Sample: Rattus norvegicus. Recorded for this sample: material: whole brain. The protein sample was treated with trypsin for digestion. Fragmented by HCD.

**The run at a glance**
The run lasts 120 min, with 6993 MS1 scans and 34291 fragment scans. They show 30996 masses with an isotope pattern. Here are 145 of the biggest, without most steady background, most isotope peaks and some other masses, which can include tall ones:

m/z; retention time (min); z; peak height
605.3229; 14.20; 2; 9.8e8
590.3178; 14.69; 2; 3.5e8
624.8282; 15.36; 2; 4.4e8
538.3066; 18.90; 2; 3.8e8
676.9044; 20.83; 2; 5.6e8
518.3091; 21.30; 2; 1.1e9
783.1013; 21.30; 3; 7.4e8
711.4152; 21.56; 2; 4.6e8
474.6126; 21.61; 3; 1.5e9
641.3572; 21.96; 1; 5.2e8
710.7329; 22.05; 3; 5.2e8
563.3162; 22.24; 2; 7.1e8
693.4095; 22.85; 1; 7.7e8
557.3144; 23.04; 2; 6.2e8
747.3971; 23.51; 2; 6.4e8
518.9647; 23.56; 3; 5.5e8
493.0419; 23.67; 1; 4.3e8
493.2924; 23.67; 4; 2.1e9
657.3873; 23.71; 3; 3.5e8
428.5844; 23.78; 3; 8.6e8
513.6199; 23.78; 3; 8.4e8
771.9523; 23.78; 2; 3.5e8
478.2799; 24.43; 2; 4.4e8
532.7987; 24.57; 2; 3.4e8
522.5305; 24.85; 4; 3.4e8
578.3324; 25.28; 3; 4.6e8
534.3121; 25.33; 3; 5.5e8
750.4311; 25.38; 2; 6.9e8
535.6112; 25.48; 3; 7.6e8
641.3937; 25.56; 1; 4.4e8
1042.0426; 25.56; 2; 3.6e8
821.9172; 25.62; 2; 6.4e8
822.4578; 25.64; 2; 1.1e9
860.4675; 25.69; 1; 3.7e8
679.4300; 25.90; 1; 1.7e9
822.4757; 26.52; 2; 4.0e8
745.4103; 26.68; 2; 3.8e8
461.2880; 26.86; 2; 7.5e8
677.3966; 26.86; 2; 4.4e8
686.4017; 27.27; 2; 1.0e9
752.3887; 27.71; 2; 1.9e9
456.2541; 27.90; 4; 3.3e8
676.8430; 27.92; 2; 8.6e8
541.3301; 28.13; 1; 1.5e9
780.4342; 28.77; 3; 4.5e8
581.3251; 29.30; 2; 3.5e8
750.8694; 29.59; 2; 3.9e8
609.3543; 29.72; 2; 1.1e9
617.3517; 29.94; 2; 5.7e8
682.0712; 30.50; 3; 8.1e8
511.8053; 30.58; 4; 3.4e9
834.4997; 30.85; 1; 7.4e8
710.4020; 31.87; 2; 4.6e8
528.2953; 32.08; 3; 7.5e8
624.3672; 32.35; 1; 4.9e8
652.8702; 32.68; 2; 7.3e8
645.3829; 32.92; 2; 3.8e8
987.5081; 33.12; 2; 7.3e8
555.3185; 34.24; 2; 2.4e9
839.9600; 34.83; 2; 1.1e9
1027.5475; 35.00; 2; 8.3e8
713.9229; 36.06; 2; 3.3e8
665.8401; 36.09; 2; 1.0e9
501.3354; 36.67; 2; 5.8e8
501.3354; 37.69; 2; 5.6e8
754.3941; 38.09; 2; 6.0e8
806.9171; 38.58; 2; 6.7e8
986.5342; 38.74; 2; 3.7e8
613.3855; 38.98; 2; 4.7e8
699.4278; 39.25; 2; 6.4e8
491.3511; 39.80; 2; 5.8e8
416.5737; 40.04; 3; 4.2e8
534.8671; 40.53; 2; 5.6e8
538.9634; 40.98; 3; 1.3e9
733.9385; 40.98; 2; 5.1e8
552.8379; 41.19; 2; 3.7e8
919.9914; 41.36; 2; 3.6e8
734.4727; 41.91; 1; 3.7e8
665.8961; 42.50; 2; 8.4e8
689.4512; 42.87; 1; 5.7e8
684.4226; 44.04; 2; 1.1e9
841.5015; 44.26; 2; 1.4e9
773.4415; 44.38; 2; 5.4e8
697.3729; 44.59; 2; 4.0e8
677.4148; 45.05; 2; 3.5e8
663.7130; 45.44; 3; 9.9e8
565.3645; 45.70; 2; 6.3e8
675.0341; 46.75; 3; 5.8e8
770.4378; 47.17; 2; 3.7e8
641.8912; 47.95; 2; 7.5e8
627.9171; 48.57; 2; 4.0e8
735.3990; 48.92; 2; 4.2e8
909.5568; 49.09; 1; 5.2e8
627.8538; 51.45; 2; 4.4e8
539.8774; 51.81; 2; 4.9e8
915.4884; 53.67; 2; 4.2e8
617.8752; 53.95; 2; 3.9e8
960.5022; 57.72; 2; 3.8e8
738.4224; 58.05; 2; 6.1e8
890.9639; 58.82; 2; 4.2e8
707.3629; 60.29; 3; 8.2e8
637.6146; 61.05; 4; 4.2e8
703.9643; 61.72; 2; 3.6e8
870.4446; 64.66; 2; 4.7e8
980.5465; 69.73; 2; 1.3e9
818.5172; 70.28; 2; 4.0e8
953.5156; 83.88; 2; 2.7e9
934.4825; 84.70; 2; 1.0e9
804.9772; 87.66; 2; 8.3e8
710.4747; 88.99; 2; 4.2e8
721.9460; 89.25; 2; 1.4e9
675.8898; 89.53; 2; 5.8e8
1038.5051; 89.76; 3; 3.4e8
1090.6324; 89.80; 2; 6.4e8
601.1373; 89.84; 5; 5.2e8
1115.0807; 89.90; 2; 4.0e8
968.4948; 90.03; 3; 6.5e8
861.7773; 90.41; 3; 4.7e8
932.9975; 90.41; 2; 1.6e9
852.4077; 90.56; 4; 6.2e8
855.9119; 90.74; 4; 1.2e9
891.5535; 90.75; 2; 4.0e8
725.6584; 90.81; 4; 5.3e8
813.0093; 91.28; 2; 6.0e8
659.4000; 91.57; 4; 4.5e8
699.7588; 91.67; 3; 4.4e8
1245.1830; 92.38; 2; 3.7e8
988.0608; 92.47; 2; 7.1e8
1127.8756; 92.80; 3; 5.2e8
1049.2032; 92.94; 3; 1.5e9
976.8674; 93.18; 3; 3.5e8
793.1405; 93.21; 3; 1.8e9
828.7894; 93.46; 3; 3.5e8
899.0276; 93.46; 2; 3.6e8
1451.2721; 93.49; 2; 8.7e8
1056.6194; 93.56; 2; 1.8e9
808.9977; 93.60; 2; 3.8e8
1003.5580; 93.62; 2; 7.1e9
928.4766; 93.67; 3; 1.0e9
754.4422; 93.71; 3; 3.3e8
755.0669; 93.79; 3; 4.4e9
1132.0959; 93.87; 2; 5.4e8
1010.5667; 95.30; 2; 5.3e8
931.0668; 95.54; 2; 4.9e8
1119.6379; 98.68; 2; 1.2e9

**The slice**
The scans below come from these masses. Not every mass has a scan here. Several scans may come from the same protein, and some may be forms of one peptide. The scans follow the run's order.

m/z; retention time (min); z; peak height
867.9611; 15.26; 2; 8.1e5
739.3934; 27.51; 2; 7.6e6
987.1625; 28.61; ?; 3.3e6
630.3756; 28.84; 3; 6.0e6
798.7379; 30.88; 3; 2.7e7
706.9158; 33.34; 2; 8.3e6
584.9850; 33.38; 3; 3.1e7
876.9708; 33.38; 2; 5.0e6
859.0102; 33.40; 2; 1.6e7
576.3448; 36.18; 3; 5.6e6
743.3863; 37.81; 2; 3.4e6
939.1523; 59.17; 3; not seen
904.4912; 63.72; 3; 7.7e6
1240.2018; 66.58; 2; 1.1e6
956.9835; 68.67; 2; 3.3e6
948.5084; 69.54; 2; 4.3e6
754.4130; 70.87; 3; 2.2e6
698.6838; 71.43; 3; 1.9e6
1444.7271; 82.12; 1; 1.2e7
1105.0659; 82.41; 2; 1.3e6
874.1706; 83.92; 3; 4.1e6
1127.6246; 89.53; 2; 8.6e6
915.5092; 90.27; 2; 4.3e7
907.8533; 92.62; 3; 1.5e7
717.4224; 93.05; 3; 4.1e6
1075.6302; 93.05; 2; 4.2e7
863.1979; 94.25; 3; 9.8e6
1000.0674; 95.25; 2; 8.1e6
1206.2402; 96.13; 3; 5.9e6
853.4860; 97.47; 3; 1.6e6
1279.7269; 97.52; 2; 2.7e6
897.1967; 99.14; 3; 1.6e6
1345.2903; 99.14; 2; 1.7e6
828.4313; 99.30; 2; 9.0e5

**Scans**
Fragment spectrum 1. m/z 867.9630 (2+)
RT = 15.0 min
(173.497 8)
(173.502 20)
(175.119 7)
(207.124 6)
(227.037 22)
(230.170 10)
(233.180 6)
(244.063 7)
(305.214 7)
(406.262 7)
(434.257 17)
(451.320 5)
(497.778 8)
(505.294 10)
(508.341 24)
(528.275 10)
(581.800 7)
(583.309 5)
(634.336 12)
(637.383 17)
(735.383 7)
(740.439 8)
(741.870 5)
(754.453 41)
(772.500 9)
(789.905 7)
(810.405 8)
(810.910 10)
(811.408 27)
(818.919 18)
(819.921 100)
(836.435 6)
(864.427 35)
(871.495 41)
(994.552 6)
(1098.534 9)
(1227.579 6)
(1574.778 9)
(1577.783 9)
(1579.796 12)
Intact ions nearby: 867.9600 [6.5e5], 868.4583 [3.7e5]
Peptide: [TMTpro]-EAETEPHEGK[TMTpro] [0.99]
Identified fragments: {"451.320": "y(1)", "508.341": "y(2)", "637.383": "y(3)", "871.495": "y(5)", "434.257": "b(1)", "505.294": "b(2)", "634.336": "b(3)", "735.383": "b(4)", "864.427": "b(5)", "1098.534": "b(7)", "1227.579": "b(8)", "406.262": "a(1)", "836.435": "a(5)", "305.214": "cleaved tag"}

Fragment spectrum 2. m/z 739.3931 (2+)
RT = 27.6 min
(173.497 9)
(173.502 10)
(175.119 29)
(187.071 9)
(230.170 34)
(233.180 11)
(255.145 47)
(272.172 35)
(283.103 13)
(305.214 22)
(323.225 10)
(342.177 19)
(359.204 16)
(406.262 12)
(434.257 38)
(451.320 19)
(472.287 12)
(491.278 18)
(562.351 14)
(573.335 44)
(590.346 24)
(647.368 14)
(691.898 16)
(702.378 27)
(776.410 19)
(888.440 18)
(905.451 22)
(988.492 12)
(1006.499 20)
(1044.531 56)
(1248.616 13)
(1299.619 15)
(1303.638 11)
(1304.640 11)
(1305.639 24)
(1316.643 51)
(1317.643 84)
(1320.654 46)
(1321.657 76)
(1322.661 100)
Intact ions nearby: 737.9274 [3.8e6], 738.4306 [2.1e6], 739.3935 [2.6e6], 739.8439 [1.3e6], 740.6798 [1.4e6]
Peptide: [TMTpro]-EGVGEETLSPR [0.99]
Identified fragments: {"175.119": "y(1)", "272.172": "y(2)", "359.204": "y(3)", "472.287": "y(4)", "573.335": "y(5)", "702.378": "y(6)", "888.440": "y(8)", "1044.531": "y(10)", "434.257": "b(1)", "491.278": "b(2)", "590.346": "b(3)", "647.368": "b(4)", "776.410": "b(5)", "905.451": "b(6)", "1006.499": "b(7)", "255.145": "y(2)-NH3", "342.177": "y(3)-NH3", "988.492": "b(7)-H2O", "406.262": "a(1)", "562.351": "a(3)", "187.071": "GE internal", "305.214": "cleaved tag"}

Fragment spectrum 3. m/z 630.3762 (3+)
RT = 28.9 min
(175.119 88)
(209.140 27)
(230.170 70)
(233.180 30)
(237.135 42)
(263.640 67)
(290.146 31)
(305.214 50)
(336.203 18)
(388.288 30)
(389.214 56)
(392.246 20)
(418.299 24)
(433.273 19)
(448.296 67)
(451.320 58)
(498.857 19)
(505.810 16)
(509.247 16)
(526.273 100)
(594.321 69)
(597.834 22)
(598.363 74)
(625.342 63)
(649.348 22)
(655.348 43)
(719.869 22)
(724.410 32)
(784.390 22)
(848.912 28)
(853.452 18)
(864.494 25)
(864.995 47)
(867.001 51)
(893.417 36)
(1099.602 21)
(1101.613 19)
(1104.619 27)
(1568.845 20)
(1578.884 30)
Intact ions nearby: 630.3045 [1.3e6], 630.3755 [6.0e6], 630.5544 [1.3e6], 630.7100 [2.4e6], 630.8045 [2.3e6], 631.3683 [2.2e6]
Peptide: [TMTpro]-GATDEDIK[TMTpro]K[TMTpro] [0.90]
Identified fragments: {"451.320": "y(1)", "498.857": "y(3)²⁺", "433.273": "b(2)", "649.348": "b(4)", "893.417": "b(6)", "305.214": "cleaved tag"}

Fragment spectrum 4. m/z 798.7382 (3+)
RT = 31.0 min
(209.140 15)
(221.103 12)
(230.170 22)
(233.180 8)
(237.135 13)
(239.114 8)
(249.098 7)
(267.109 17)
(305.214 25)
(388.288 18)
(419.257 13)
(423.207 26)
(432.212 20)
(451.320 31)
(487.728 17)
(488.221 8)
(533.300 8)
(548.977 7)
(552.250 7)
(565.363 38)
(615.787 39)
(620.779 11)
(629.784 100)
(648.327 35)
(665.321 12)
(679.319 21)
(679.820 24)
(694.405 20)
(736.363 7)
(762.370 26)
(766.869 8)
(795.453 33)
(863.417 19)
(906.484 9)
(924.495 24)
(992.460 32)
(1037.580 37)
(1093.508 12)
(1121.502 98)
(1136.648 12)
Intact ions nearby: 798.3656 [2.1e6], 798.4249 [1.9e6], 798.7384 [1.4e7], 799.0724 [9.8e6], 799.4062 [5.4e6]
Peptide: [TMTpro]-NNDNTEEHVLETENK[TMTpro] [0.99]
Identified fragments: {"451.320": "y(1)", "565.363": "y(2)", "694.405": "y(3)", "795.453": "y(4)", "924.495": "y(5)", "1037.580": "y(6)", "1136.648": "y(7)", "419.257": "b(1)", "533.300": "b(2)", "648.327": "b(3)", "762.370": "b(4)", "863.417": "b(5)", "992.460": "b(6)", "1121.502": "b(7)", "629.784": "b(8)²⁺", "679.319": "b(9)²⁺", "906.484": "y(5)-H2O", "620.779": "b(8)-H2O²⁺", "1093.508": "a(7)", "209.140": "HV-CO internal", "237.135": "HV internal", "239.114": "EH-CO internal", "249.098": "EH-H2O internal", "267.109": "EH internal", "305.214": "cleaved tag", "679.820": "b(9)²⁺ 13C"}

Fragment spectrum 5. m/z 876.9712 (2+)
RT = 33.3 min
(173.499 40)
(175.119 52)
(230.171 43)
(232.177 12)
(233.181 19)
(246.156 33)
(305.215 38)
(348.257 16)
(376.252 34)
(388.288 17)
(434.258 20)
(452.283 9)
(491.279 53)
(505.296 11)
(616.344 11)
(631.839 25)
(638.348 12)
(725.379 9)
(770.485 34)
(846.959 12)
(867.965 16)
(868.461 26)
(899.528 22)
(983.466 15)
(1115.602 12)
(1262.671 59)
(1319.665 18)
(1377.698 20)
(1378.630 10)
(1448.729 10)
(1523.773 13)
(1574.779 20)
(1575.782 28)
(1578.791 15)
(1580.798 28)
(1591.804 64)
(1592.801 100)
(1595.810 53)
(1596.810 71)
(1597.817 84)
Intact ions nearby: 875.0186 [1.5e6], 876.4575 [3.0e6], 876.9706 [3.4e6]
Peptide: [TMTpro]-ADFSEEYK[TMTpro]R [0.99]
Identified fragments: {"175.119": "y(1)", "770.485": "y(3)", "899.528": "y(4)", "1115.602": "y(6)", "1262.671": "y(7)", "631.839": "y(7)²⁺", "1377.698": "y(8)", "376.252": "b(1)", "491.279": "b(2)", "638.348": "b(3)", "725.379": "b(4)", "983.466": "b(6)", "348.257": "a(1)", "867.965": "prec-H2O²⁺", "868.461": "prec-NH3²⁺", "305.215": "cleaved tag"}

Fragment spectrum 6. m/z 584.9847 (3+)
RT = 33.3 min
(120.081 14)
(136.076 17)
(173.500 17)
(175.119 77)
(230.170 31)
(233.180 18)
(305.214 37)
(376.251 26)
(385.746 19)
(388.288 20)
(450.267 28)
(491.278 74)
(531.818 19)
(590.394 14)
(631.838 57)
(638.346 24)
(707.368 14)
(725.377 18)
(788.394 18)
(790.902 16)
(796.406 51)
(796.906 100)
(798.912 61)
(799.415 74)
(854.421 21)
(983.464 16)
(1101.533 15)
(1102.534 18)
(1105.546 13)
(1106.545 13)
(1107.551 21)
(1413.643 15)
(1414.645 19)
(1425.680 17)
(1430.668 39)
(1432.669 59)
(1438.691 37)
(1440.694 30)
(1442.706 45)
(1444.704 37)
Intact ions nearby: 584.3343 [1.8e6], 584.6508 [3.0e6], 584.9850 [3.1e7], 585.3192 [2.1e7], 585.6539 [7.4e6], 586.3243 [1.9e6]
Same neutral mass as scan 5, at another charge and at about the same time. Recurring here: scan 5's b(1), b(2), b(3), b(4), b(6), y(1) and y(7)²⁺.
Peptide: [TMTpro]-ADFSEEYK[TMTpro]R [0.99]
Identified fragments: {"175.119": "y(1)", "385.746": "y(3)²⁺", "450.267": "y(4)²⁺", "631.838": "y(7)²⁺", "376.251": "b(1)", "491.278": "b(2)", "638.346": "b(3)", "725.377": "b(4)", "854.421": "b(5)", "983.464": "b(6)", "590.394": "y(2)-NH3", "707.368": "b(4)-H2O", "120.081": "Imm-F", "136.076": "Imm-Y", "305.214": "cleaved tag"}

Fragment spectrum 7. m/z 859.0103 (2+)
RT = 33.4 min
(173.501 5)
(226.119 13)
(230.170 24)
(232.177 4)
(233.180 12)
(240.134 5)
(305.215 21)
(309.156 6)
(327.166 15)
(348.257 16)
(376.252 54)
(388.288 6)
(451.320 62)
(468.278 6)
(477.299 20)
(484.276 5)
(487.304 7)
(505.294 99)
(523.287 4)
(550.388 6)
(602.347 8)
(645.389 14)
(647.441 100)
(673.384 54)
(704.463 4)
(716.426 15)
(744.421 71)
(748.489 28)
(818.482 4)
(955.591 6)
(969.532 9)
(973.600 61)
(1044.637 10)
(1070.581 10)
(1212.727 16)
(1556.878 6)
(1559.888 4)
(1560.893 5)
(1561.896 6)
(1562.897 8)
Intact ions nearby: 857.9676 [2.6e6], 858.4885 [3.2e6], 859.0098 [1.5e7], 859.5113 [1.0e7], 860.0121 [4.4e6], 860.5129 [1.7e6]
Peptide: [TMTpro]-AEPAAPQTPVK[TMTpro] [0.99]
Identified fragments: {"451.320": "y(1)", "550.388": "y(2)", "647.441": "y(3)", "748.489": "y(4)", "973.600": "y(6)", "487.304": "y(6)²⁺", "1044.637": "y(7)", "1212.727": "y(9)", "376.252": "b(1)", "505.294": "b(2)", "602.347": "b(3)", "673.384": "b(4)", "744.421": "b(5)", "969.532": "b(7)", "1070.581": "b(8)", "955.591": "y(6)-H2O", "348.257": "a(1)", "477.299": "a(2)", "645.389": "a(4)", "716.426": "a(5)", "226.119": "PQ internal", "240.134": "PAA internal", "309.156": "PQT-H2O internal", "327.166": "PQT internal", "523.287": "PQTPV internal", "305.215": "cleaved tag"}

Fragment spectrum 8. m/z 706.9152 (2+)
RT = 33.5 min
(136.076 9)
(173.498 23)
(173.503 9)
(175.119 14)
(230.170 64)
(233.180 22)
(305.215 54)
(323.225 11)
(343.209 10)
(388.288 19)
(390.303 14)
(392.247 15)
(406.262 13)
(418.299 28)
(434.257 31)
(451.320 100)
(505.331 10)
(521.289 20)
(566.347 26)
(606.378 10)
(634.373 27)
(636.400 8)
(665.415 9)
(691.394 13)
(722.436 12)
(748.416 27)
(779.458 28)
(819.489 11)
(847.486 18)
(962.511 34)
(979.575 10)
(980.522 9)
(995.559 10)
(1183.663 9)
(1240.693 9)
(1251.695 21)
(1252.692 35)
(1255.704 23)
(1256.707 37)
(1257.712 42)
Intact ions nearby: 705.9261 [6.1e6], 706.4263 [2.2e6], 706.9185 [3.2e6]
Peptide: [TMTpro]-ESLGGVDK[TMTpro] [0.99]
Identified fragments: {"451.320": "y(1)", "566.347": "y(2)", "665.415": "y(3)", "722.436": "y(4)", "779.458": "y(5)", "979.575": "y(7)", "434.257": "b(1)", "521.289": "b(2)", "634.373": "b(3)", "691.394": "b(4)", "748.416": "b(5)", "847.486": "b(6)", "962.511": "b(7)", "406.262": "a(1)", "606.378": "a(3)", "819.489": "a(6)", "305.215": "cleaved tag"}

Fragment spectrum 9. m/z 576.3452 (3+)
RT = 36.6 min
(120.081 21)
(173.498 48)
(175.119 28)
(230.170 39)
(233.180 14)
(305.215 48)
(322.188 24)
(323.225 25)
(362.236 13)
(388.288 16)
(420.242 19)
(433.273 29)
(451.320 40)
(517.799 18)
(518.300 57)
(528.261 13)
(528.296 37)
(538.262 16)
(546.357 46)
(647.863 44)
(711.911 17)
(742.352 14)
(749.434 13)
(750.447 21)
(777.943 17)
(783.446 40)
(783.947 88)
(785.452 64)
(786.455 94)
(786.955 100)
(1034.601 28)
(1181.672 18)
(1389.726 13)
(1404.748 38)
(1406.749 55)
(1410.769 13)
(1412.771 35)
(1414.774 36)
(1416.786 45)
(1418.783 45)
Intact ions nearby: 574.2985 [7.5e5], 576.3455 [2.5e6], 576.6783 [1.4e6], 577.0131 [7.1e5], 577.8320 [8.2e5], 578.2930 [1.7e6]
Peptide: [TMTpro]-GALFGANANRK[TMTpro] [0.99]
Identified fragments: {"451.320": "y(1)", "1034.601": "y(7)", "1181.672": "y(8)", "362.236": "b(1)", "433.273": "b(2)", "546.357": "b(3)", "750.447": "b(5)", "120.081": "Imm-F", "305.215": "cleaved tag"}

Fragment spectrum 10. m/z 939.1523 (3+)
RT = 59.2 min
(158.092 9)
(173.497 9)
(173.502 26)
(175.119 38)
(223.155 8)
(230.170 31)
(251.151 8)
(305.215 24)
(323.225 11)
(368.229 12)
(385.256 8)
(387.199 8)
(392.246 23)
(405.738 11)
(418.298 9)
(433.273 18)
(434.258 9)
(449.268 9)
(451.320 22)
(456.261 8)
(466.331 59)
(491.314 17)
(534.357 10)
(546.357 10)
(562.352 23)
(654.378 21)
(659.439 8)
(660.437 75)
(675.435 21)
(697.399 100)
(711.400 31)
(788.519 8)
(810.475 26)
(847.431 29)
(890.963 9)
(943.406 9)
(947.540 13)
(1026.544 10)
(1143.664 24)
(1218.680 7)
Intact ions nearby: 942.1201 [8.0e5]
Peptide: [TMTpro]-SVYGVTDESQSQSPVHIPSQPIR [0.99]
Identified fragments: {"175.119": "y(1)", "385.256": "y(3)", "697.399": "y(6)", "947.540": "y(8)", "1143.664": "y(10)", "392.246": "b(1)", "491.314": "b(2)", "654.378": "b(3)", "711.400": "b(4)", "810.475": "b(5)", "1026.544": "b(7)", "158.092": "y(1)-NH3", "368.229": "y(3)-NH3", "223.155": "HI-CO internal", "251.151": "HI internal", "305.215": "cleaved tag"}

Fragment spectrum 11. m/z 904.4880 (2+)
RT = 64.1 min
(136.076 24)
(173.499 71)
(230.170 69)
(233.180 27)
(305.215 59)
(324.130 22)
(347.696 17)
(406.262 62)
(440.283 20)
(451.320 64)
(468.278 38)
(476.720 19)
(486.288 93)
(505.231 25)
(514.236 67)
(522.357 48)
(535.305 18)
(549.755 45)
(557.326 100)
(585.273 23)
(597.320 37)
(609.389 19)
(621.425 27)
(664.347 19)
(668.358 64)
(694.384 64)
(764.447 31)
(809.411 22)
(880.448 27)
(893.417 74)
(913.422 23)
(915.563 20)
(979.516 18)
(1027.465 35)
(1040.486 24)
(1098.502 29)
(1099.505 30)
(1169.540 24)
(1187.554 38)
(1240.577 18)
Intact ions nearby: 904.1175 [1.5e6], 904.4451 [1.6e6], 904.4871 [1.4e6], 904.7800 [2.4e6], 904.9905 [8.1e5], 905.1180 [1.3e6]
Peptide: [TMTpro]-TEENDFFVAK[TMTpro] [0.99]
Identified fragments: {"451.320": "y(1)", "522.357": "y(2)", "621.425": "y(3)", "915.563": "y(5)", "406.262": "b(1)", "535.305": "b(2)", "664.347": "b(3)", "893.417": "b(5)", "1040.486": "b(6)", "1187.554": "b(7)", "1169.540": "b(7)-H2O", "305.215": "cleaved tag"}

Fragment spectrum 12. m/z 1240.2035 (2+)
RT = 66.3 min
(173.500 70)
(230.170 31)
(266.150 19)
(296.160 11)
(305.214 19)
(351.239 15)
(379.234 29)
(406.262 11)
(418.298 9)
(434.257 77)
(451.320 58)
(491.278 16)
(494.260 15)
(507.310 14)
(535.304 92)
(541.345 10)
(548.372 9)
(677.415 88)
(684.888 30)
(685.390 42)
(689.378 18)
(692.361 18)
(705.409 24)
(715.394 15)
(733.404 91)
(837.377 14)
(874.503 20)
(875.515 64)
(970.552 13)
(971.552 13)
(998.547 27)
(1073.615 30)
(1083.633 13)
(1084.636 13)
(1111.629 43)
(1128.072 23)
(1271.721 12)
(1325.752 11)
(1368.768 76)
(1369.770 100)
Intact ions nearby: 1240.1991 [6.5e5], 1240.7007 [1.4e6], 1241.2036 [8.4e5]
Peptide: [TMTpro]-ETPTPPALPPTPTPTPEK[TMTpro] [0.99]
Identified fragments: {"451.320": "y(1)", "677.415": "y(3)", "875.515": "y(5)", "1073.615": "y(7)", "1271.721": "y(9)", "1368.768": "y(10)", "684.888": "y(10)²⁺", "434.257": "b(1)", "535.304": "b(2)", "733.404": "b(4)", "998.547": "b(7)", "1111.629": "b(8)", "715.394": "b(4)-H2O", "406.262": "a(1)", "507.310": "a(2)", "705.409": "a(4)", "970.552": "a(7)", "1083.633": "a(8)", "266.150": "PPA internal", "296.160": "PTP internal", "379.234": "PPAL internal", "494.260": "PPTPT internal", "305.214": "cleaved tag", "685.390": "y(10)²⁺ 13C", "971.552": "a(7) 13C", "1084.636": "a(8) 13C", "1369.770": "y(10) 13C"}

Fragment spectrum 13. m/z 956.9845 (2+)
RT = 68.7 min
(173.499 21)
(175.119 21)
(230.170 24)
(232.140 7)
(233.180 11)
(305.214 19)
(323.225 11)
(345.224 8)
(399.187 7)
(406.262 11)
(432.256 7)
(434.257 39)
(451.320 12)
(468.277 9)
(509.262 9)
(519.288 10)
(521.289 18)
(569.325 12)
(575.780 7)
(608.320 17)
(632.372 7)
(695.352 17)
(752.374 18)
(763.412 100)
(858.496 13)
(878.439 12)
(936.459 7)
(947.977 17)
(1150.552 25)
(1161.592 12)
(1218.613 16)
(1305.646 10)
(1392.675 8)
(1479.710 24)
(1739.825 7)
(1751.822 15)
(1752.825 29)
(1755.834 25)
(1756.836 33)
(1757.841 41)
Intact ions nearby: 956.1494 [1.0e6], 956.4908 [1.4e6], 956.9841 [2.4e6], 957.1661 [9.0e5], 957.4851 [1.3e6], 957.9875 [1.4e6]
Peptide: [TMTpro]-ESSSGPSVDMLSSLGR [0.99]
Identified fragments: {"175.119": "y(1)", "232.140": "y(2)", "345.224": "y(3)", "432.256": "y(4)", "519.288": "y(5)", "632.372": "y(6)", "763.412": "y(7)", "878.439": "y(8)", "1161.592": "y(11)", "1218.613": "y(12)", "1305.646": "y(13)", "1392.675": "y(14)", "1479.710": "y(15)", "434.257": "b(1)", "521.289": "b(2)", "608.320": "b(3)", "695.352": "b(4)", "752.374": "b(5)", "936.459": "b(7)", "1150.552": "b(9)", "406.262": "a(1)", "947.977": "prec-H2O²⁺", "399.187": "PSVD internal", "305.214": "cleaved tag"}

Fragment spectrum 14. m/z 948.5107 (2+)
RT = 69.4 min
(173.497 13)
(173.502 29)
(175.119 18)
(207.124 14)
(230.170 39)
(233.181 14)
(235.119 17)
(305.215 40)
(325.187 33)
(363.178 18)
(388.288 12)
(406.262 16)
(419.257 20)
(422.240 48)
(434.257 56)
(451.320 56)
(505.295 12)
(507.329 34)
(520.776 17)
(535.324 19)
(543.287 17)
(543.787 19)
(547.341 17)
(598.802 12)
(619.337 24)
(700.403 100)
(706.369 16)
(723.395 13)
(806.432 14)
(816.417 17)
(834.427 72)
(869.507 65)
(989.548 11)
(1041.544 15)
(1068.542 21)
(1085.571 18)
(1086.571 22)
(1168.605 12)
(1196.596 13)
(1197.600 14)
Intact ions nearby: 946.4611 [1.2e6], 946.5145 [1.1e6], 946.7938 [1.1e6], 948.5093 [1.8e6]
Peptide: [TMTpro]-ELTYTEAAFDK[TMTpro] [0.95]
Identified fragments: {"451.320": "y(1)", "1085.571": "y(7)", "434.257": "b(1)", "547.341": "b(2)", "1041.544": "b(6)", "406.262": "a(1)", "305.215": "cleaved tag", "1086.571": "y(7) 13C"}

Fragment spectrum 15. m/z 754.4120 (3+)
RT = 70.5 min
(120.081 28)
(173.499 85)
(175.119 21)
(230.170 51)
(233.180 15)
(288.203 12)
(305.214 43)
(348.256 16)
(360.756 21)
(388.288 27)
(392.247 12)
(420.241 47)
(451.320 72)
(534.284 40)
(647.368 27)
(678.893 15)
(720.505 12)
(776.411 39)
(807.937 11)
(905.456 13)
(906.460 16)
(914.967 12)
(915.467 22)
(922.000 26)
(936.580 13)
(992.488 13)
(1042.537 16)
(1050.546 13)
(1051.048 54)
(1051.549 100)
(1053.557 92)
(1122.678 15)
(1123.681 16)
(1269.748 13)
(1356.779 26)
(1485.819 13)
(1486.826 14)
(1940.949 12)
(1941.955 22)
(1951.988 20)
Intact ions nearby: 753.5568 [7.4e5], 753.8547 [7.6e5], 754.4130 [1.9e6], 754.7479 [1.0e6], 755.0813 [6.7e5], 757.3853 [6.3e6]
Peptide: [TMTpro]-DNLEESFSVSELRK[TMTpro] [0.99]
Identified fragments: {"451.320": "y(1)", "720.505": "y(3)", "360.756": "y(3)²⁺", "936.580": "y(5)", "1122.678": "y(7)", "1269.748": "y(8)", "1356.779": "y(9)", "678.893": "y(9)²⁺", "1485.819": "y(10)", "807.937": "y(11)²⁺", "420.241": "b(1)", "534.284": "b(2)", "647.368": "b(3)", "776.411": "b(4)", "905.456": "b(5)", "992.488": "b(6)", "392.247": "a(1)", "120.081": "Imm-F", "305.214": "cleaved tag", "1123.681": "y(7) 13C", "1486.826": "y(10) 13C"}

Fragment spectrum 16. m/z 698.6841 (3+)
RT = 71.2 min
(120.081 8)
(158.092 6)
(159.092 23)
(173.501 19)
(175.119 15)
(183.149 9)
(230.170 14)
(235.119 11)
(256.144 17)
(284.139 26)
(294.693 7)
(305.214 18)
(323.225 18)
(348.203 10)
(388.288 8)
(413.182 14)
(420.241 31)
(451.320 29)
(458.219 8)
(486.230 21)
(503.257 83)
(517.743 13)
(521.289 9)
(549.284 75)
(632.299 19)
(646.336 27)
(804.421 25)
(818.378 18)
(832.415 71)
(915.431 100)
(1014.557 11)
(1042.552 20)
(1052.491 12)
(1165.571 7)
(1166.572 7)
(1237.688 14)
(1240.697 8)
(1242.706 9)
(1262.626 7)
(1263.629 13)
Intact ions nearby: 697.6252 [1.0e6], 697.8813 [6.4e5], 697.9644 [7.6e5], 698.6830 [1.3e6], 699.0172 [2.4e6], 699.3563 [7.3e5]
Peptide: [TMTpro]-DEPWPLHPWEPGSSR [0.99]
Identified fragments: {"175.119": "y(1)", "503.257": "y(5)", "632.299": "y(6)", "818.378": "y(7)", "915.431": "y(8)", "458.219": "y(8)²⁺", "1052.491": "y(9)", "1165.571": "y(10)", "1262.626": "y(11)", "420.241": "b(1)", "549.284": "b(2)", "646.336": "b(3)", "832.415": "b(4)", "1042.552": "b(6)", "158.092": "y(1)-NH3", "486.230": "y(5)-NH3", "517.743": "y(9)-H2O²⁺", "521.289": "a(2)", "804.421": "a(4)", "1014.557": "a(6)", "235.119": "HP internal", "256.144": "PW-CO internal", "284.139": "PW internal", "348.203": "PLH internal", "413.182": "EPW internal", "159.092": "Imm-W", "305.214": "cleaved tag", "1166.572": "y(10) 13C"}

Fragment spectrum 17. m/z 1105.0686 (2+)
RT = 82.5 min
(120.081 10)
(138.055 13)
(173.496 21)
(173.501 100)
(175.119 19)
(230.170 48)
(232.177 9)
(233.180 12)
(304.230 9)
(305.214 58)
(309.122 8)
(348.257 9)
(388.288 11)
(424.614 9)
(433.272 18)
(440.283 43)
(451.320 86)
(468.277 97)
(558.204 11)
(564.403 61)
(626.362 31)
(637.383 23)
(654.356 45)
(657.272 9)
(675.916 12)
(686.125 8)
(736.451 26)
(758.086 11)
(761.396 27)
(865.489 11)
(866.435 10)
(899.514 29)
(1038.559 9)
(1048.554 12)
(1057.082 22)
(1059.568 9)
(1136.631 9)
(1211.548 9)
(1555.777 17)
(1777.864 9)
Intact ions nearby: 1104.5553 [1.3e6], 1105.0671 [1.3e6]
Peptide: [TMTpro]-YWPDDTEVYGDIK[TMTpro] [0.99]
Identified fragments: {"451.320": "y(1)", "564.403": "y(2)", "736.451": "y(4)", "899.514": "y(5)", "1555.777": "y(11)", "468.277": "b(1)", "654.356": "b(2)", "866.435": "b(4)", "1211.548": "b(7)", "440.283": "a(1)", "626.362": "a(2)", "558.204": "PDDTE internal", "657.272": "PDDTEV internal", "305.214": "cleaved tag"}

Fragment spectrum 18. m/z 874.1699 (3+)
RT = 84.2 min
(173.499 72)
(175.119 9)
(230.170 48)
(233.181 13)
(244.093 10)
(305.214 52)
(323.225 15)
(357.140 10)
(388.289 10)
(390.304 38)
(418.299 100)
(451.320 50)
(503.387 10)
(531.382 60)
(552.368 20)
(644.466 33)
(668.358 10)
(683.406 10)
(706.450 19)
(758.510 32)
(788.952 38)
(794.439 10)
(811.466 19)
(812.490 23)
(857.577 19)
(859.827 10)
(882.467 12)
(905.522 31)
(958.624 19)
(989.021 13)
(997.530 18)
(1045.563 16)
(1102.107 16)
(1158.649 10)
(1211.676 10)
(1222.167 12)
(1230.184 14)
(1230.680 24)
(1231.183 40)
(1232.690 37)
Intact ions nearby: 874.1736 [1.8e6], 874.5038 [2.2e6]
Peptide: [TMTpro]-LLLNVTPTVRPDADQMTK[TMTpro] [0.99]
Identified fragments: {"451.320": "y(1)", "552.368": "y(2)", "683.406": "y(3)", "811.466": "y(4)", "997.530": "y(6)", "882.467": "y(13)²⁺", "989.021": "y(15)²⁺", "1045.563": "y(16)²⁺", "1102.107": "y(17)²⁺", "418.299": "b(1)", "531.382": "b(2)", "644.466": "b(3)", "758.510": "b(4)", "857.577": "b(5)", "958.624": "b(6)", "706.450": "b(10)²⁺", "812.490": "b(12)²⁺", "905.522": "b(14)²⁺", "794.439": "y(4)-NH3", "390.304": "a(1)", "503.387": "a(2)", "244.093": "DQ internal", "305.214": "cleaved tag"}

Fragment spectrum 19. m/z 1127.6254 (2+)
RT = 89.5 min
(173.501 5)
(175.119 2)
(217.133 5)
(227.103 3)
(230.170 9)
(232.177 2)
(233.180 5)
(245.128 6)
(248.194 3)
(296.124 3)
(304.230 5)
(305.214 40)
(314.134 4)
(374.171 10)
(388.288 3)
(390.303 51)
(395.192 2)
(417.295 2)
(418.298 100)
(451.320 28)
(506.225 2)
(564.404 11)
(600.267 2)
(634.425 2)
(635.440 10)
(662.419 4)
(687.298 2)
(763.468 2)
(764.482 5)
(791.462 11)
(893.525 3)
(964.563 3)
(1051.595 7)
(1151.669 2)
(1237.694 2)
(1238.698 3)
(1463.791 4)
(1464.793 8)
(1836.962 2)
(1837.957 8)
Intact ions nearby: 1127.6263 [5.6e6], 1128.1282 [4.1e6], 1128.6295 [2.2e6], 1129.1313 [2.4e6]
Peptide: [TMTpro]-IPFEPESVSAEEALK[TMTpro] [0.99]
Identified fragments: {"451.320": "y(1)", "564.404": "y(2)", "635.440": "y(3)", "764.482": "y(4)", "893.525": "y(5)", "964.563": "y(6)", "1051.595": "y(7)", "1237.694": "y(9)", "1463.791": "y(11)", "1836.962": "y(14)", "418.298": "b(1)", "662.419": "b(3)", "791.462": "b(4)", "390.303": "a(1)", "634.425": "a(3)", "763.468": "a(4)", "217.133": "PF-CO internal", "227.103": "EP internal", "245.128": "PF internal", "296.124": "PES-H2O internal", "314.134": "PES internal", "374.171": "PFE internal", "600.267": "PFEPE internal", "687.298": "PFEPES internal", "305.214": "cleaved tag", "1238.698": "y(9) 13C"}

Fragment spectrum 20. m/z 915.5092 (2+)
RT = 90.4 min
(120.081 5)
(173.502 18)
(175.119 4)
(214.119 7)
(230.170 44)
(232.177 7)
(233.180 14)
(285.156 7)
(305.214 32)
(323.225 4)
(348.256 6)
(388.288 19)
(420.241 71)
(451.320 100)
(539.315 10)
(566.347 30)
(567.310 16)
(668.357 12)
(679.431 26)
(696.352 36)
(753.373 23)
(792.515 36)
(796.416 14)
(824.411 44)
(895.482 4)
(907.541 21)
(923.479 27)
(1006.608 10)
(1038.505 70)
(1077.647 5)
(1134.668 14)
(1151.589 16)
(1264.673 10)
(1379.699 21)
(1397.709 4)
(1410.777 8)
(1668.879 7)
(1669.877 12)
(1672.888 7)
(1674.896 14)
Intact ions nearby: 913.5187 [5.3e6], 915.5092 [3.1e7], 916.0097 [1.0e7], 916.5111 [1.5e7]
Peptide: [TMTpro]-DFEGAVDLLDK[TMTpro] [0.99]
Identified fragments: {"451.320": "y(1)", "566.347": "y(2)", "679.431": "y(3)", "792.515": "y(4)", "907.541": "y(5)", "1006.608": "y(6)", "1077.647": "y(7)", "1134.668": "y(8)", "1410.777": "y(10)", "420.241": "b(1)", "567.310": "b(2)", "696.352": "b(3)", "753.373": "b(4)", "824.411": "b(5)", "923.479": "b(6)", "1038.505": "b(7)", "1151.589": "b(8)", "1264.673": "b(9)", "1379.699": "b(10)", "539.315": "a(2)", "668.357": "a(3)", "796.416": "a(5)", "895.482": "a(6)", "120.081": "Imm-F", "305.214": "cleaved tag"}

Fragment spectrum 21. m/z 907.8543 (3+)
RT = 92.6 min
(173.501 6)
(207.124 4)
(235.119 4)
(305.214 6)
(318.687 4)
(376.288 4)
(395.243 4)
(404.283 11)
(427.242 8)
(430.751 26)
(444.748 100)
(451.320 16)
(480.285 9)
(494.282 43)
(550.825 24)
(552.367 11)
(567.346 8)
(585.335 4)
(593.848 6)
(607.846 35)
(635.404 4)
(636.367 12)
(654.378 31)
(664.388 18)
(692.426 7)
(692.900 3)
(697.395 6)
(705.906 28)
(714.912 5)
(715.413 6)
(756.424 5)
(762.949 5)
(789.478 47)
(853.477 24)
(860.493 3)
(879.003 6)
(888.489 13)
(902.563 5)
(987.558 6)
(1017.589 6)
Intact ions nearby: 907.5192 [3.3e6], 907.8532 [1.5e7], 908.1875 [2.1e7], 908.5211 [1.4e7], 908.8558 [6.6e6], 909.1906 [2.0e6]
Peptide: [TMTpro]-VYSPHVLNLTLVDLPGM[Oxidation]TK[TMTpro] [0.99]
Identified fragments: {"451.320": "y(1)", "552.367": "y(2)", "756.424": "y(4)", "853.477": "y(5)", "427.242": "y(5)²⁺", "404.283": "b(1)", "567.346": "b(2)", "654.378": "b(3)", "888.489": "b(5)", "444.748": "b(5)²⁺", "987.558": "b(6)", "494.282": "b(6)²⁺", "550.825": "b(7)²⁺", "607.846": "b(8)²⁺", "664.388": "b(9)²⁺", "714.912": "b(10)²⁺", "635.404": "y(3)-CH4SO", "692.426": "y(4)-CH4SO", "789.478": "y(5)-CH4SO", "395.243": "y(5)-CH4SO²⁺", "902.563": "y(6)-CH4SO", "1017.589": "y(7)-CH4SO", "636.367": "b(3)-H2O", "705.906": "b(10)-H2O²⁺", "376.288": "a(1)", "860.493": "a(5)", "207.124": "PH-CO internal", "235.119": "PH internal", "305.214": "cleaved tag", "715.413": "b(10)²⁺ 13C"}

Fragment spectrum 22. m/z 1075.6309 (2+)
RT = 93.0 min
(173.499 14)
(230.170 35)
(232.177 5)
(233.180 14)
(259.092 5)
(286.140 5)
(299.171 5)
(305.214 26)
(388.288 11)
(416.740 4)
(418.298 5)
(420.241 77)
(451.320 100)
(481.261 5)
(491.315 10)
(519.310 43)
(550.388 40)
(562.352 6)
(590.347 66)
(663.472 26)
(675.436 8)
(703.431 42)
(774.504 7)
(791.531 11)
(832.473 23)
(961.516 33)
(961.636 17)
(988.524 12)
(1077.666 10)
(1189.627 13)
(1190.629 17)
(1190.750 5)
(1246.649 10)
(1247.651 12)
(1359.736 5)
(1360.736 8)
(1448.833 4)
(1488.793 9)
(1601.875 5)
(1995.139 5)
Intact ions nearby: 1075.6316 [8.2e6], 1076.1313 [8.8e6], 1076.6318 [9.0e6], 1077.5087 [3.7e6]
Peptide: [TMTpro]-DVAIEEIDGLQLVK[TMTpro] [0.99]
Identified fragments: {"451.320": "y(1)", "550.388": "y(2)", "663.472": "y(3)", "791.531": "y(4)", "961.636": "y(6)", "420.241": "b(1)", "519.310": "b(2)", "590.347": "b(3)", "703.431": "b(4)", "832.473": "b(5)", "961.516": "b(6)", "1189.627": "b(8)", "1246.649": "b(9)", "1359.736": "b(10)", "774.504": "y(4)-NH3", "491.315": "a(2)", "562.352": "a(3)", "675.436": "a(4)", "259.092": "EE internal", "286.140": "IDG internal", "299.171": "GLQ internal", "305.214": "cleaved tag", "1190.629": "b(8) 13C", "1247.651": "b(9) 13C"}

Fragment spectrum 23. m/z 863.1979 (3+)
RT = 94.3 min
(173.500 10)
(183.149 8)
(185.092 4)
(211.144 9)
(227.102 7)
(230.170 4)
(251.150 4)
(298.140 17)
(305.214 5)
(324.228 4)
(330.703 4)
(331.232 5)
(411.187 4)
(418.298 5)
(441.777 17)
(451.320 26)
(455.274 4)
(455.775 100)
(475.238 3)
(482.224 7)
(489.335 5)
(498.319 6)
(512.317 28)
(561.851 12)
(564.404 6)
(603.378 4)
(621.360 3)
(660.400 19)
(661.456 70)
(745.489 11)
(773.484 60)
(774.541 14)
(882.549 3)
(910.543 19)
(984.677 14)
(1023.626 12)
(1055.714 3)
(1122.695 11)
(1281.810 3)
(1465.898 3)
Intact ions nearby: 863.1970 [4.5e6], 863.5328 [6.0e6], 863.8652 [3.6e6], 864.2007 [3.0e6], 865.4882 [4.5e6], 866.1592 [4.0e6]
Peptide: [TMTpro]-LANGLHLVPSPEAPILPLK[TMTpro] [0.99]
Identified fragments: {"451.320": "y(1)", "564.404": "y(2)", "661.456": "y(3)", "331.232": "y(3)²⁺", "774.541": "y(4)", "984.677": "y(6)", "1055.714": "y(7)", "1281.810": "y(9)", "1465.898": "y(11)", "418.298": "b(1)", "489.335": "b(2)", "603.378": "b(3)", "660.400": "b(4)", "773.484": "b(5)", "910.543": "b(6)", "455.775": "b(6)²⁺", "1023.626": "b(7)", "512.317": "b(7)²⁺", "1122.695": "b(8)", "561.851": "b(8)²⁺", "745.489": "a(5)", "882.549": "a(6)", "183.149": "PI-CO internal", "185.092": "PS internal", "211.144": "PI internal", "227.102": "PE internal", "251.150": "LH internal", "298.140": "PEA internal", "324.228": "PIL internal", "411.187": "PSPE internal", "482.224": "PSPEA internal", "621.360": "PEAPIL internal", "305.214": "cleaved tag"}

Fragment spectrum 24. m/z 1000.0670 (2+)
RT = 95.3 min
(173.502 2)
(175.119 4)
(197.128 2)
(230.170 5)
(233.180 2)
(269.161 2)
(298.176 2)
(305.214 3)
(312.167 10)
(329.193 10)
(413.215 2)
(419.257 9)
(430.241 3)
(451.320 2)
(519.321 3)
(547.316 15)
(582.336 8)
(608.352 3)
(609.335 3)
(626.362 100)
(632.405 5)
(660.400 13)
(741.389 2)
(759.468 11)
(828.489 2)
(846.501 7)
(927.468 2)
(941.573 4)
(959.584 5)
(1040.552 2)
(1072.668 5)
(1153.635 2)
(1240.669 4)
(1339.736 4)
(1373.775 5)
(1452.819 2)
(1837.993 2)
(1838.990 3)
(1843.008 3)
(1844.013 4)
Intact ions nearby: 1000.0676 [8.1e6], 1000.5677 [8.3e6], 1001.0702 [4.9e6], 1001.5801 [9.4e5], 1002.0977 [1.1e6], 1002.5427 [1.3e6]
Peptide: [TMTpro]-NQIVSLLWDPVTPGR [0.99]
Identified fragments: {"175.119": "y(1)", "329.193": "y(3)", "430.241": "y(4)", "626.362": "y(6)", "741.389": "y(7)", "927.468": "y(8)", "1040.552": "y(9)", "1153.635": "y(10)", "1240.669": "y(11)", "1339.736": "y(12)", "1452.819": "y(13)", "419.257": "b(1)", "547.316": "b(2)", "660.400": "b(3)", "759.468": "b(4)", "846.501": "b(5)", "959.584": "b(6)", "1072.668": "b(7)", "1373.775": "b(9)", "312.167": "y(3)-NH3", "413.215": "y(4)-NH3", "608.352": "y(6)-H2O", "609.335": "y(6)-NH3", "828.489": "b(5)-H2O", "941.573": "b(6)-H2O", "519.321": "a(2)", "632.405": "a(3)", "197.128": "PV internal", "298.176": "PVT internal", "305.214": "cleaved tag"}

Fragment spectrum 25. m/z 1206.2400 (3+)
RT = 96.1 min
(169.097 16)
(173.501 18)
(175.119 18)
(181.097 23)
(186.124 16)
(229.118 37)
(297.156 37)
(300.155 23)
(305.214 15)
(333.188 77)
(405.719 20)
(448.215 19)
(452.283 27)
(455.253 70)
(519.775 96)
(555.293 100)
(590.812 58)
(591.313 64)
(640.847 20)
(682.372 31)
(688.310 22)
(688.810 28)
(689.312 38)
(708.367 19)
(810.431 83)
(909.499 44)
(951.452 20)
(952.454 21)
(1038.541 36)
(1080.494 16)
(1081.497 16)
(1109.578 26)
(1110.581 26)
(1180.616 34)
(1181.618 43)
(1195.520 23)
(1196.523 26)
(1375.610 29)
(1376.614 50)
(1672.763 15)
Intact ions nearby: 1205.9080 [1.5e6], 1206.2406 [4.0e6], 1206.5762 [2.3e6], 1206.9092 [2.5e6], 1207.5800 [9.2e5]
Peptide: [TMTpro]-FTEQVEAAVEALSSDPAQPM[Oxidation]DENEFIDASR [0.90]
Identified fragments: {"175.119": "y(1)", "333.188": "y(3)", "448.215": "y(4)", "708.367": "y(6)", "951.452": "y(8)", "1080.494": "y(9)", "1195.520": "y(10)", "452.283": "b(1)", "682.372": "b(3)", "810.431": "b(4)", "909.499": "b(5)", "1038.541": "b(6)", "1109.578": "b(7)", "1180.616": "b(8)", "1375.610": "y(12)-CH4SO", "297.156": "PAQ internal", "300.155": "VEA internal", "305.214": "cleaved tag", "952.454": "y(8) 13C", "1081.497": "y(9) 13C", "1110.581": "b(7) 13C", "1181.618": "b(8) 13C", "1196.523": "y(10) 13C"}

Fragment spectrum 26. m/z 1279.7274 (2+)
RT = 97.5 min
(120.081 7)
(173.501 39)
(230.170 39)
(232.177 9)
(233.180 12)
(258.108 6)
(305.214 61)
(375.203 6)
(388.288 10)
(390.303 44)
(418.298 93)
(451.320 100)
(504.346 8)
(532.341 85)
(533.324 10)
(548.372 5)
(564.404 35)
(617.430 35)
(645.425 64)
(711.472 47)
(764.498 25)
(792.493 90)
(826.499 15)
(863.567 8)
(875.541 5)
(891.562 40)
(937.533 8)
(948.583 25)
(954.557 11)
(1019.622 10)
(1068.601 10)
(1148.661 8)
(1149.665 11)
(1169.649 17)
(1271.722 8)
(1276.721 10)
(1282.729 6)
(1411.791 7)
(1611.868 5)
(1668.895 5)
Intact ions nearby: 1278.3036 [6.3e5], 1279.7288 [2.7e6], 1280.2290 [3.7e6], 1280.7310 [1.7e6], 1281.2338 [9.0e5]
Peptide: [TMTpro]-INLFVGAEQLTNQDFLK[TMTpro] [0.99]
Identified fragments: {"451.320": "y(1)", "564.404": "y(2)", "711.472": "y(3)", "826.499": "y(4)", "954.557": "y(5)", "1068.601": "y(6)", "1169.649": "y(7)", "1282.729": "y(8)", "418.298": "b(1)", "532.341": "b(2)", "645.425": "b(3)", "792.493": "b(4)", "891.562": "b(5)", "948.583": "b(6)", "1019.622": "b(7)", "1148.661": "b(8)", "1276.721": "b(9)", "937.533": "y(5)-NH3", "390.303": "a(1)", "504.346": "a(2)", "617.430": "a(3)", "764.498": "a(4)", "863.567": "a(5)", "258.108": "EQ internal", "375.203": "NLF internal", "120.081": "Imm-F", "305.214": "cleaved tag"}

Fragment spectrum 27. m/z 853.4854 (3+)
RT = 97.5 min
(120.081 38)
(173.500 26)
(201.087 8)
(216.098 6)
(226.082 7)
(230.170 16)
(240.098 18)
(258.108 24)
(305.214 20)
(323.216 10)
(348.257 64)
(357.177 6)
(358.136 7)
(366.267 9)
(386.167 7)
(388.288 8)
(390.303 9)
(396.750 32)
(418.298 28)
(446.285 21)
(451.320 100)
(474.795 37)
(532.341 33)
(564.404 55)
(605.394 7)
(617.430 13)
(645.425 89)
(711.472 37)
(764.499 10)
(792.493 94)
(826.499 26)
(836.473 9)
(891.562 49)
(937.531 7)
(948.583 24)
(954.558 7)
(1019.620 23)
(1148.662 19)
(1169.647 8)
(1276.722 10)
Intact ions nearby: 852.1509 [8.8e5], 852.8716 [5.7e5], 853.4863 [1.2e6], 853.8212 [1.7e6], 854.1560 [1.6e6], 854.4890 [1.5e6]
The same neutral mass as scan 26, in a different charge state and at about the same time. Shared peaks include that scan's b(8), b(9), y(1), y(2), y(3), y(4), y(5) and y(7).
Peptide: [TMTpro]-INLFVGAEQLTNQDFLK[TMTpro] [0.99]
Identified fragments: {"451.320": "y(1)", "564.404": "y(2)", "711.472": "y(3)", "826.499": "y(4)", "954.558": "y(5)", "1169.647": "y(7)", "418.298": "b(1)", "532.341": "b(2)", "645.425": "b(3)", "792.493": "b(4)", "891.562": "b(5)", "948.583": "b(6)", "1019.620": "b(7)", "1148.662": "b(8)", "1276.722": "b(9)", "937.531": "y(5)-NH3", "390.303": "a(1)", "617.430": "a(3)", "764.499": "a(4)", "201.087": "AE internal", "216.098": "TN internal", "240.098": "EQ-H2O internal", "258.108": "EQ internal", "357.177": "VGAE internal", "358.136": "NQD internal", "386.167": "GAEQ internal", "120.081": "Imm-F", "305.214": "cleaved tag"}

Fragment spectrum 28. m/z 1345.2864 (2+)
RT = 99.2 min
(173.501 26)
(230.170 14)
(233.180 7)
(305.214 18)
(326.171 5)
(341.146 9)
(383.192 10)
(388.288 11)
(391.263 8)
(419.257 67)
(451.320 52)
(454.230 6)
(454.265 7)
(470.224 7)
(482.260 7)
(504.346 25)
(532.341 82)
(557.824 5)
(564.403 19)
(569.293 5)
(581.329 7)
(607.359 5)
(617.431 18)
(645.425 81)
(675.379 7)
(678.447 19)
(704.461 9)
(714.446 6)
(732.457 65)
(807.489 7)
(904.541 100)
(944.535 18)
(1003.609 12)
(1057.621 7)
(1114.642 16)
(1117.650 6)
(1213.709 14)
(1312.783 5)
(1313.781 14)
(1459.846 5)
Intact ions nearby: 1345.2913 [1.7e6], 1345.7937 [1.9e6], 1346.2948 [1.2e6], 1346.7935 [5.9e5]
Peptide: [TMTpro]-NLISPDLGVVFLNVPENLK[TMTpro] [0.99]
Identified fragments: {"451.320": "y(1)", "564.403": "y(2)", "678.447": "y(3)", "807.489": "y(4)", "904.541": "y(5)", "1003.609": "y(6)", "1117.650": "y(7)", "419.257": "b(1)", "532.341": "b(2)", "645.425": "b(3)", "732.457": "b(4)", "944.535": "b(6)", "1057.621": "b(7)", "1114.642": "b(8)", "1213.709": "b(9)", "1312.783": "b(10)", "1459.846": "b(11)", "714.446": "b(4)-H2O", "391.263": "a(1)", "504.346": "a(2)", "617.431": "a(3)", "704.461": "a(4)", "326.171": "PDL internal", "341.146": "PEN internal", "383.192": "PDLG internal", "454.230": "PENL internal", "482.260": "PDLGV internal", "581.329": "PDLGVV internal", "305.214": "cleaved tag"}

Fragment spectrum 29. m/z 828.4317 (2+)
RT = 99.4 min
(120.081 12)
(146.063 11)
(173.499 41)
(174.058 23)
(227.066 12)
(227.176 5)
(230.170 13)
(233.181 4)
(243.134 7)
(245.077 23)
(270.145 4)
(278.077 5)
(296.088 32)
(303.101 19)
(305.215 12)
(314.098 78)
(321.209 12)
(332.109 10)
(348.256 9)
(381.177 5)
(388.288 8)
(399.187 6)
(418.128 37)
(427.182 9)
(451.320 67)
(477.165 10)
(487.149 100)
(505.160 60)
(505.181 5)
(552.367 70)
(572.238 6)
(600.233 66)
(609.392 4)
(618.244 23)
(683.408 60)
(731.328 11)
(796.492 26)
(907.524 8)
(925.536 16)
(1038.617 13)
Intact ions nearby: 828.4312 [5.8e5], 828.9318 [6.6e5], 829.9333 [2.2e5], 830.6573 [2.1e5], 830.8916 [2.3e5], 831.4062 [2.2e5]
Peptide: [Acetyl]-MEDSLLEIMTK[TMTpro] [0.99]
Identified fragments: {"451.320": "y(1)", "552.367": "y(2)", "683.408": "y(3)", "796.492": "y(4)", "925.536": "y(5)", "1038.617": "y(6)", "174.058": "b(1)", "303.101": "b(2)", "418.128": "b(3)", "505.160": "b(4)", "618.244": "b(5)", "731.328": "b(6)", "907.524": "y(5)-H2O", "487.149": "b(4)-H2O", "600.233": "b(5)-H2O", "146.063": "a(1)", "477.165": "a(4)", "227.066": "ED-H2O internal", "227.176": "LL internal", "243.134": "LE internal", "245.077": "ED internal", "314.098": "EDS-H2O internal", "332.109": "EDS internal", "305.215": "cleaved tag"}

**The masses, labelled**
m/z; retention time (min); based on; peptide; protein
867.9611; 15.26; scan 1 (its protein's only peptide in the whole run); [TMTpro]-EAETEPHEGK[TMTpro]; Bud31 (rests on one peptide)
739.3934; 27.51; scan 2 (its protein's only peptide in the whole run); [TMTpro]-EGVGEETLSPR; Cgnl1 (rests on one peptide)
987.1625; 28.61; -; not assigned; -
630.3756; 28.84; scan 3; [TMTpro]-GATDEDIK[TMTpro]K[TMTpro]; Dnajb4
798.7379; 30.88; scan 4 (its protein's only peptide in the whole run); [TMTpro]-NNDNTEEHVLETENK[TMTpro]; Bcap29 (rests on one peptide)
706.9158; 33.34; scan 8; [TMTpro]-ESLGGVDK[TMTpro]; Aftph
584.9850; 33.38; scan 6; [TMTpro]-ADFSEEYK[TMTpro]R; Cnp
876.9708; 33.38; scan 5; [TMTpro]-ADFSEEYK[TMTpro]R; Cnp
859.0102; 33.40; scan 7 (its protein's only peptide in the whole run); [TMTpro]-AEPAAPQTPVK[TMTpro]; Myl6bl1 (rests on one peptide)
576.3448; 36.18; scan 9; [TMTpro]-GALFGANANRK[TMTpro]; Atp6v1e1
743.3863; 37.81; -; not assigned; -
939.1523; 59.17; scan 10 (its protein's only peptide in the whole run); [TMTpro]-SVYGVTDESQSQSPVHIPSQPIR; Rgs6 (rests on one peptide)
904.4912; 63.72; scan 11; [TMTpro]-TEENDFFVAK[TMTpro]; Aftph
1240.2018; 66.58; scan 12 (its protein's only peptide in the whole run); [TMTpro]-ETPTPPALPPTPTPTPEK[TMTpro]; Prrc2a (rests on one peptide)
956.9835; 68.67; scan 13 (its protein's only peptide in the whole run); [TMTpro]-ESSSGPSVDMLSSLGR; Ksr1 (rests on one peptide)
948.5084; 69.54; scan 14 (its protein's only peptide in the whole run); [TMTpro]-ELTYTEAAFDK[TMTpro]; Pla2g4e (rests on one peptide)
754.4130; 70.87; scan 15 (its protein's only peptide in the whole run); [TMTpro]-DNLEESFSVSELRK[TMTpro]; Lactb2 (rests on one peptide)
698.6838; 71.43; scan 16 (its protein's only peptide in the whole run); [TMTpro]-DEPWPLHPWEPGSSR; Mrpl3 (rests on one peptide)
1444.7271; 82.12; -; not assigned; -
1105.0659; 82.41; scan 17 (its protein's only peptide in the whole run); [TMTpro]-YWPDDTEVYGDIK[TMTpro]; Ptprt (rests on one peptide)
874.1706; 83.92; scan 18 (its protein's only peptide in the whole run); [TMTpro]-LLLNVTPTVRPDADQMTK[TMTpro]; Scyl2 (rests on one peptide)
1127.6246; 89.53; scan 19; [TMTpro]-IPFEPESVSAEEALK[TMTpro]; Ikbkap
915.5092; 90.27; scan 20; [TMTpro]-DFEGAVDLLDK[TMTpro]; Exoc8
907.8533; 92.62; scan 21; [TMTpro]-VYSPHVLNLTLVDLPGM[Oxidation]TK[TMTpro]; Dnm1
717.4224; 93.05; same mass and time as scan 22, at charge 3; [TMTpro]-DVAIEEIDGLQLVK[TMTpro]; Cacna2d3
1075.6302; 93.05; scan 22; [TMTpro]-DVAIEEIDGLQLVK[TMTpro]; Cacna2d3
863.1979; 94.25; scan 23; [TMTpro]-LANGLHLVPSPEAPILPLK[TMTpro]; Sash1
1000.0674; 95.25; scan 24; [TMTpro]-NQIVSLLWDPVTPGR; Ikbkap
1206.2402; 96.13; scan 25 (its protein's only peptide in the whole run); [TMTpro]-FTEQVEAAVEALSSDPAQPM[Oxidation]DENEFIDASR; Ctnna1 (rests on one peptide)
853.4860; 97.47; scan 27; [TMTpro]-INLFVGAEQLTNQDFLK[TMTpro]; Cacna2d3
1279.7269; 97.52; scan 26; [TMTpro]-INLFVGAEQLTNQDFLK[TMTpro]; Cacna2d3
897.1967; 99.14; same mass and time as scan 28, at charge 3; [TMTpro]-NLISPDLGVVFLNVPENLK[TMTpro]; Map1b
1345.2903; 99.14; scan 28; [TMTpro]-NLISPDLGVVFLNVPENLK[TMTpro]; Map1b
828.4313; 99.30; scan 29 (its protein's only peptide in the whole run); [Acetyl]-MEDSLLEIMTK[TMTpro]; Ccdc184 (rests on one peptide)

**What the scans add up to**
- Scans 8 and 11: 2 peptides of Aftiphilin (Aftph, A0A8I5ZX25). These scans cover residues 129-136 and 355-364 of its 962 residues.
- Scans 19 and 24: 2 peptides of Elongator complex protein 1 (Ikbkap, A6KDR4). These scans cover residues 283-297 and 753-767 of its 1182 residues.
- Scans 22, 26 and 27: 2 peptides of Voltage-dependent calcium channel subunit alpha-2/delta-3 (Cacna2d3, Q8CFG5). These scans cover residues 76-89 and 731-747 of its 1085 residues.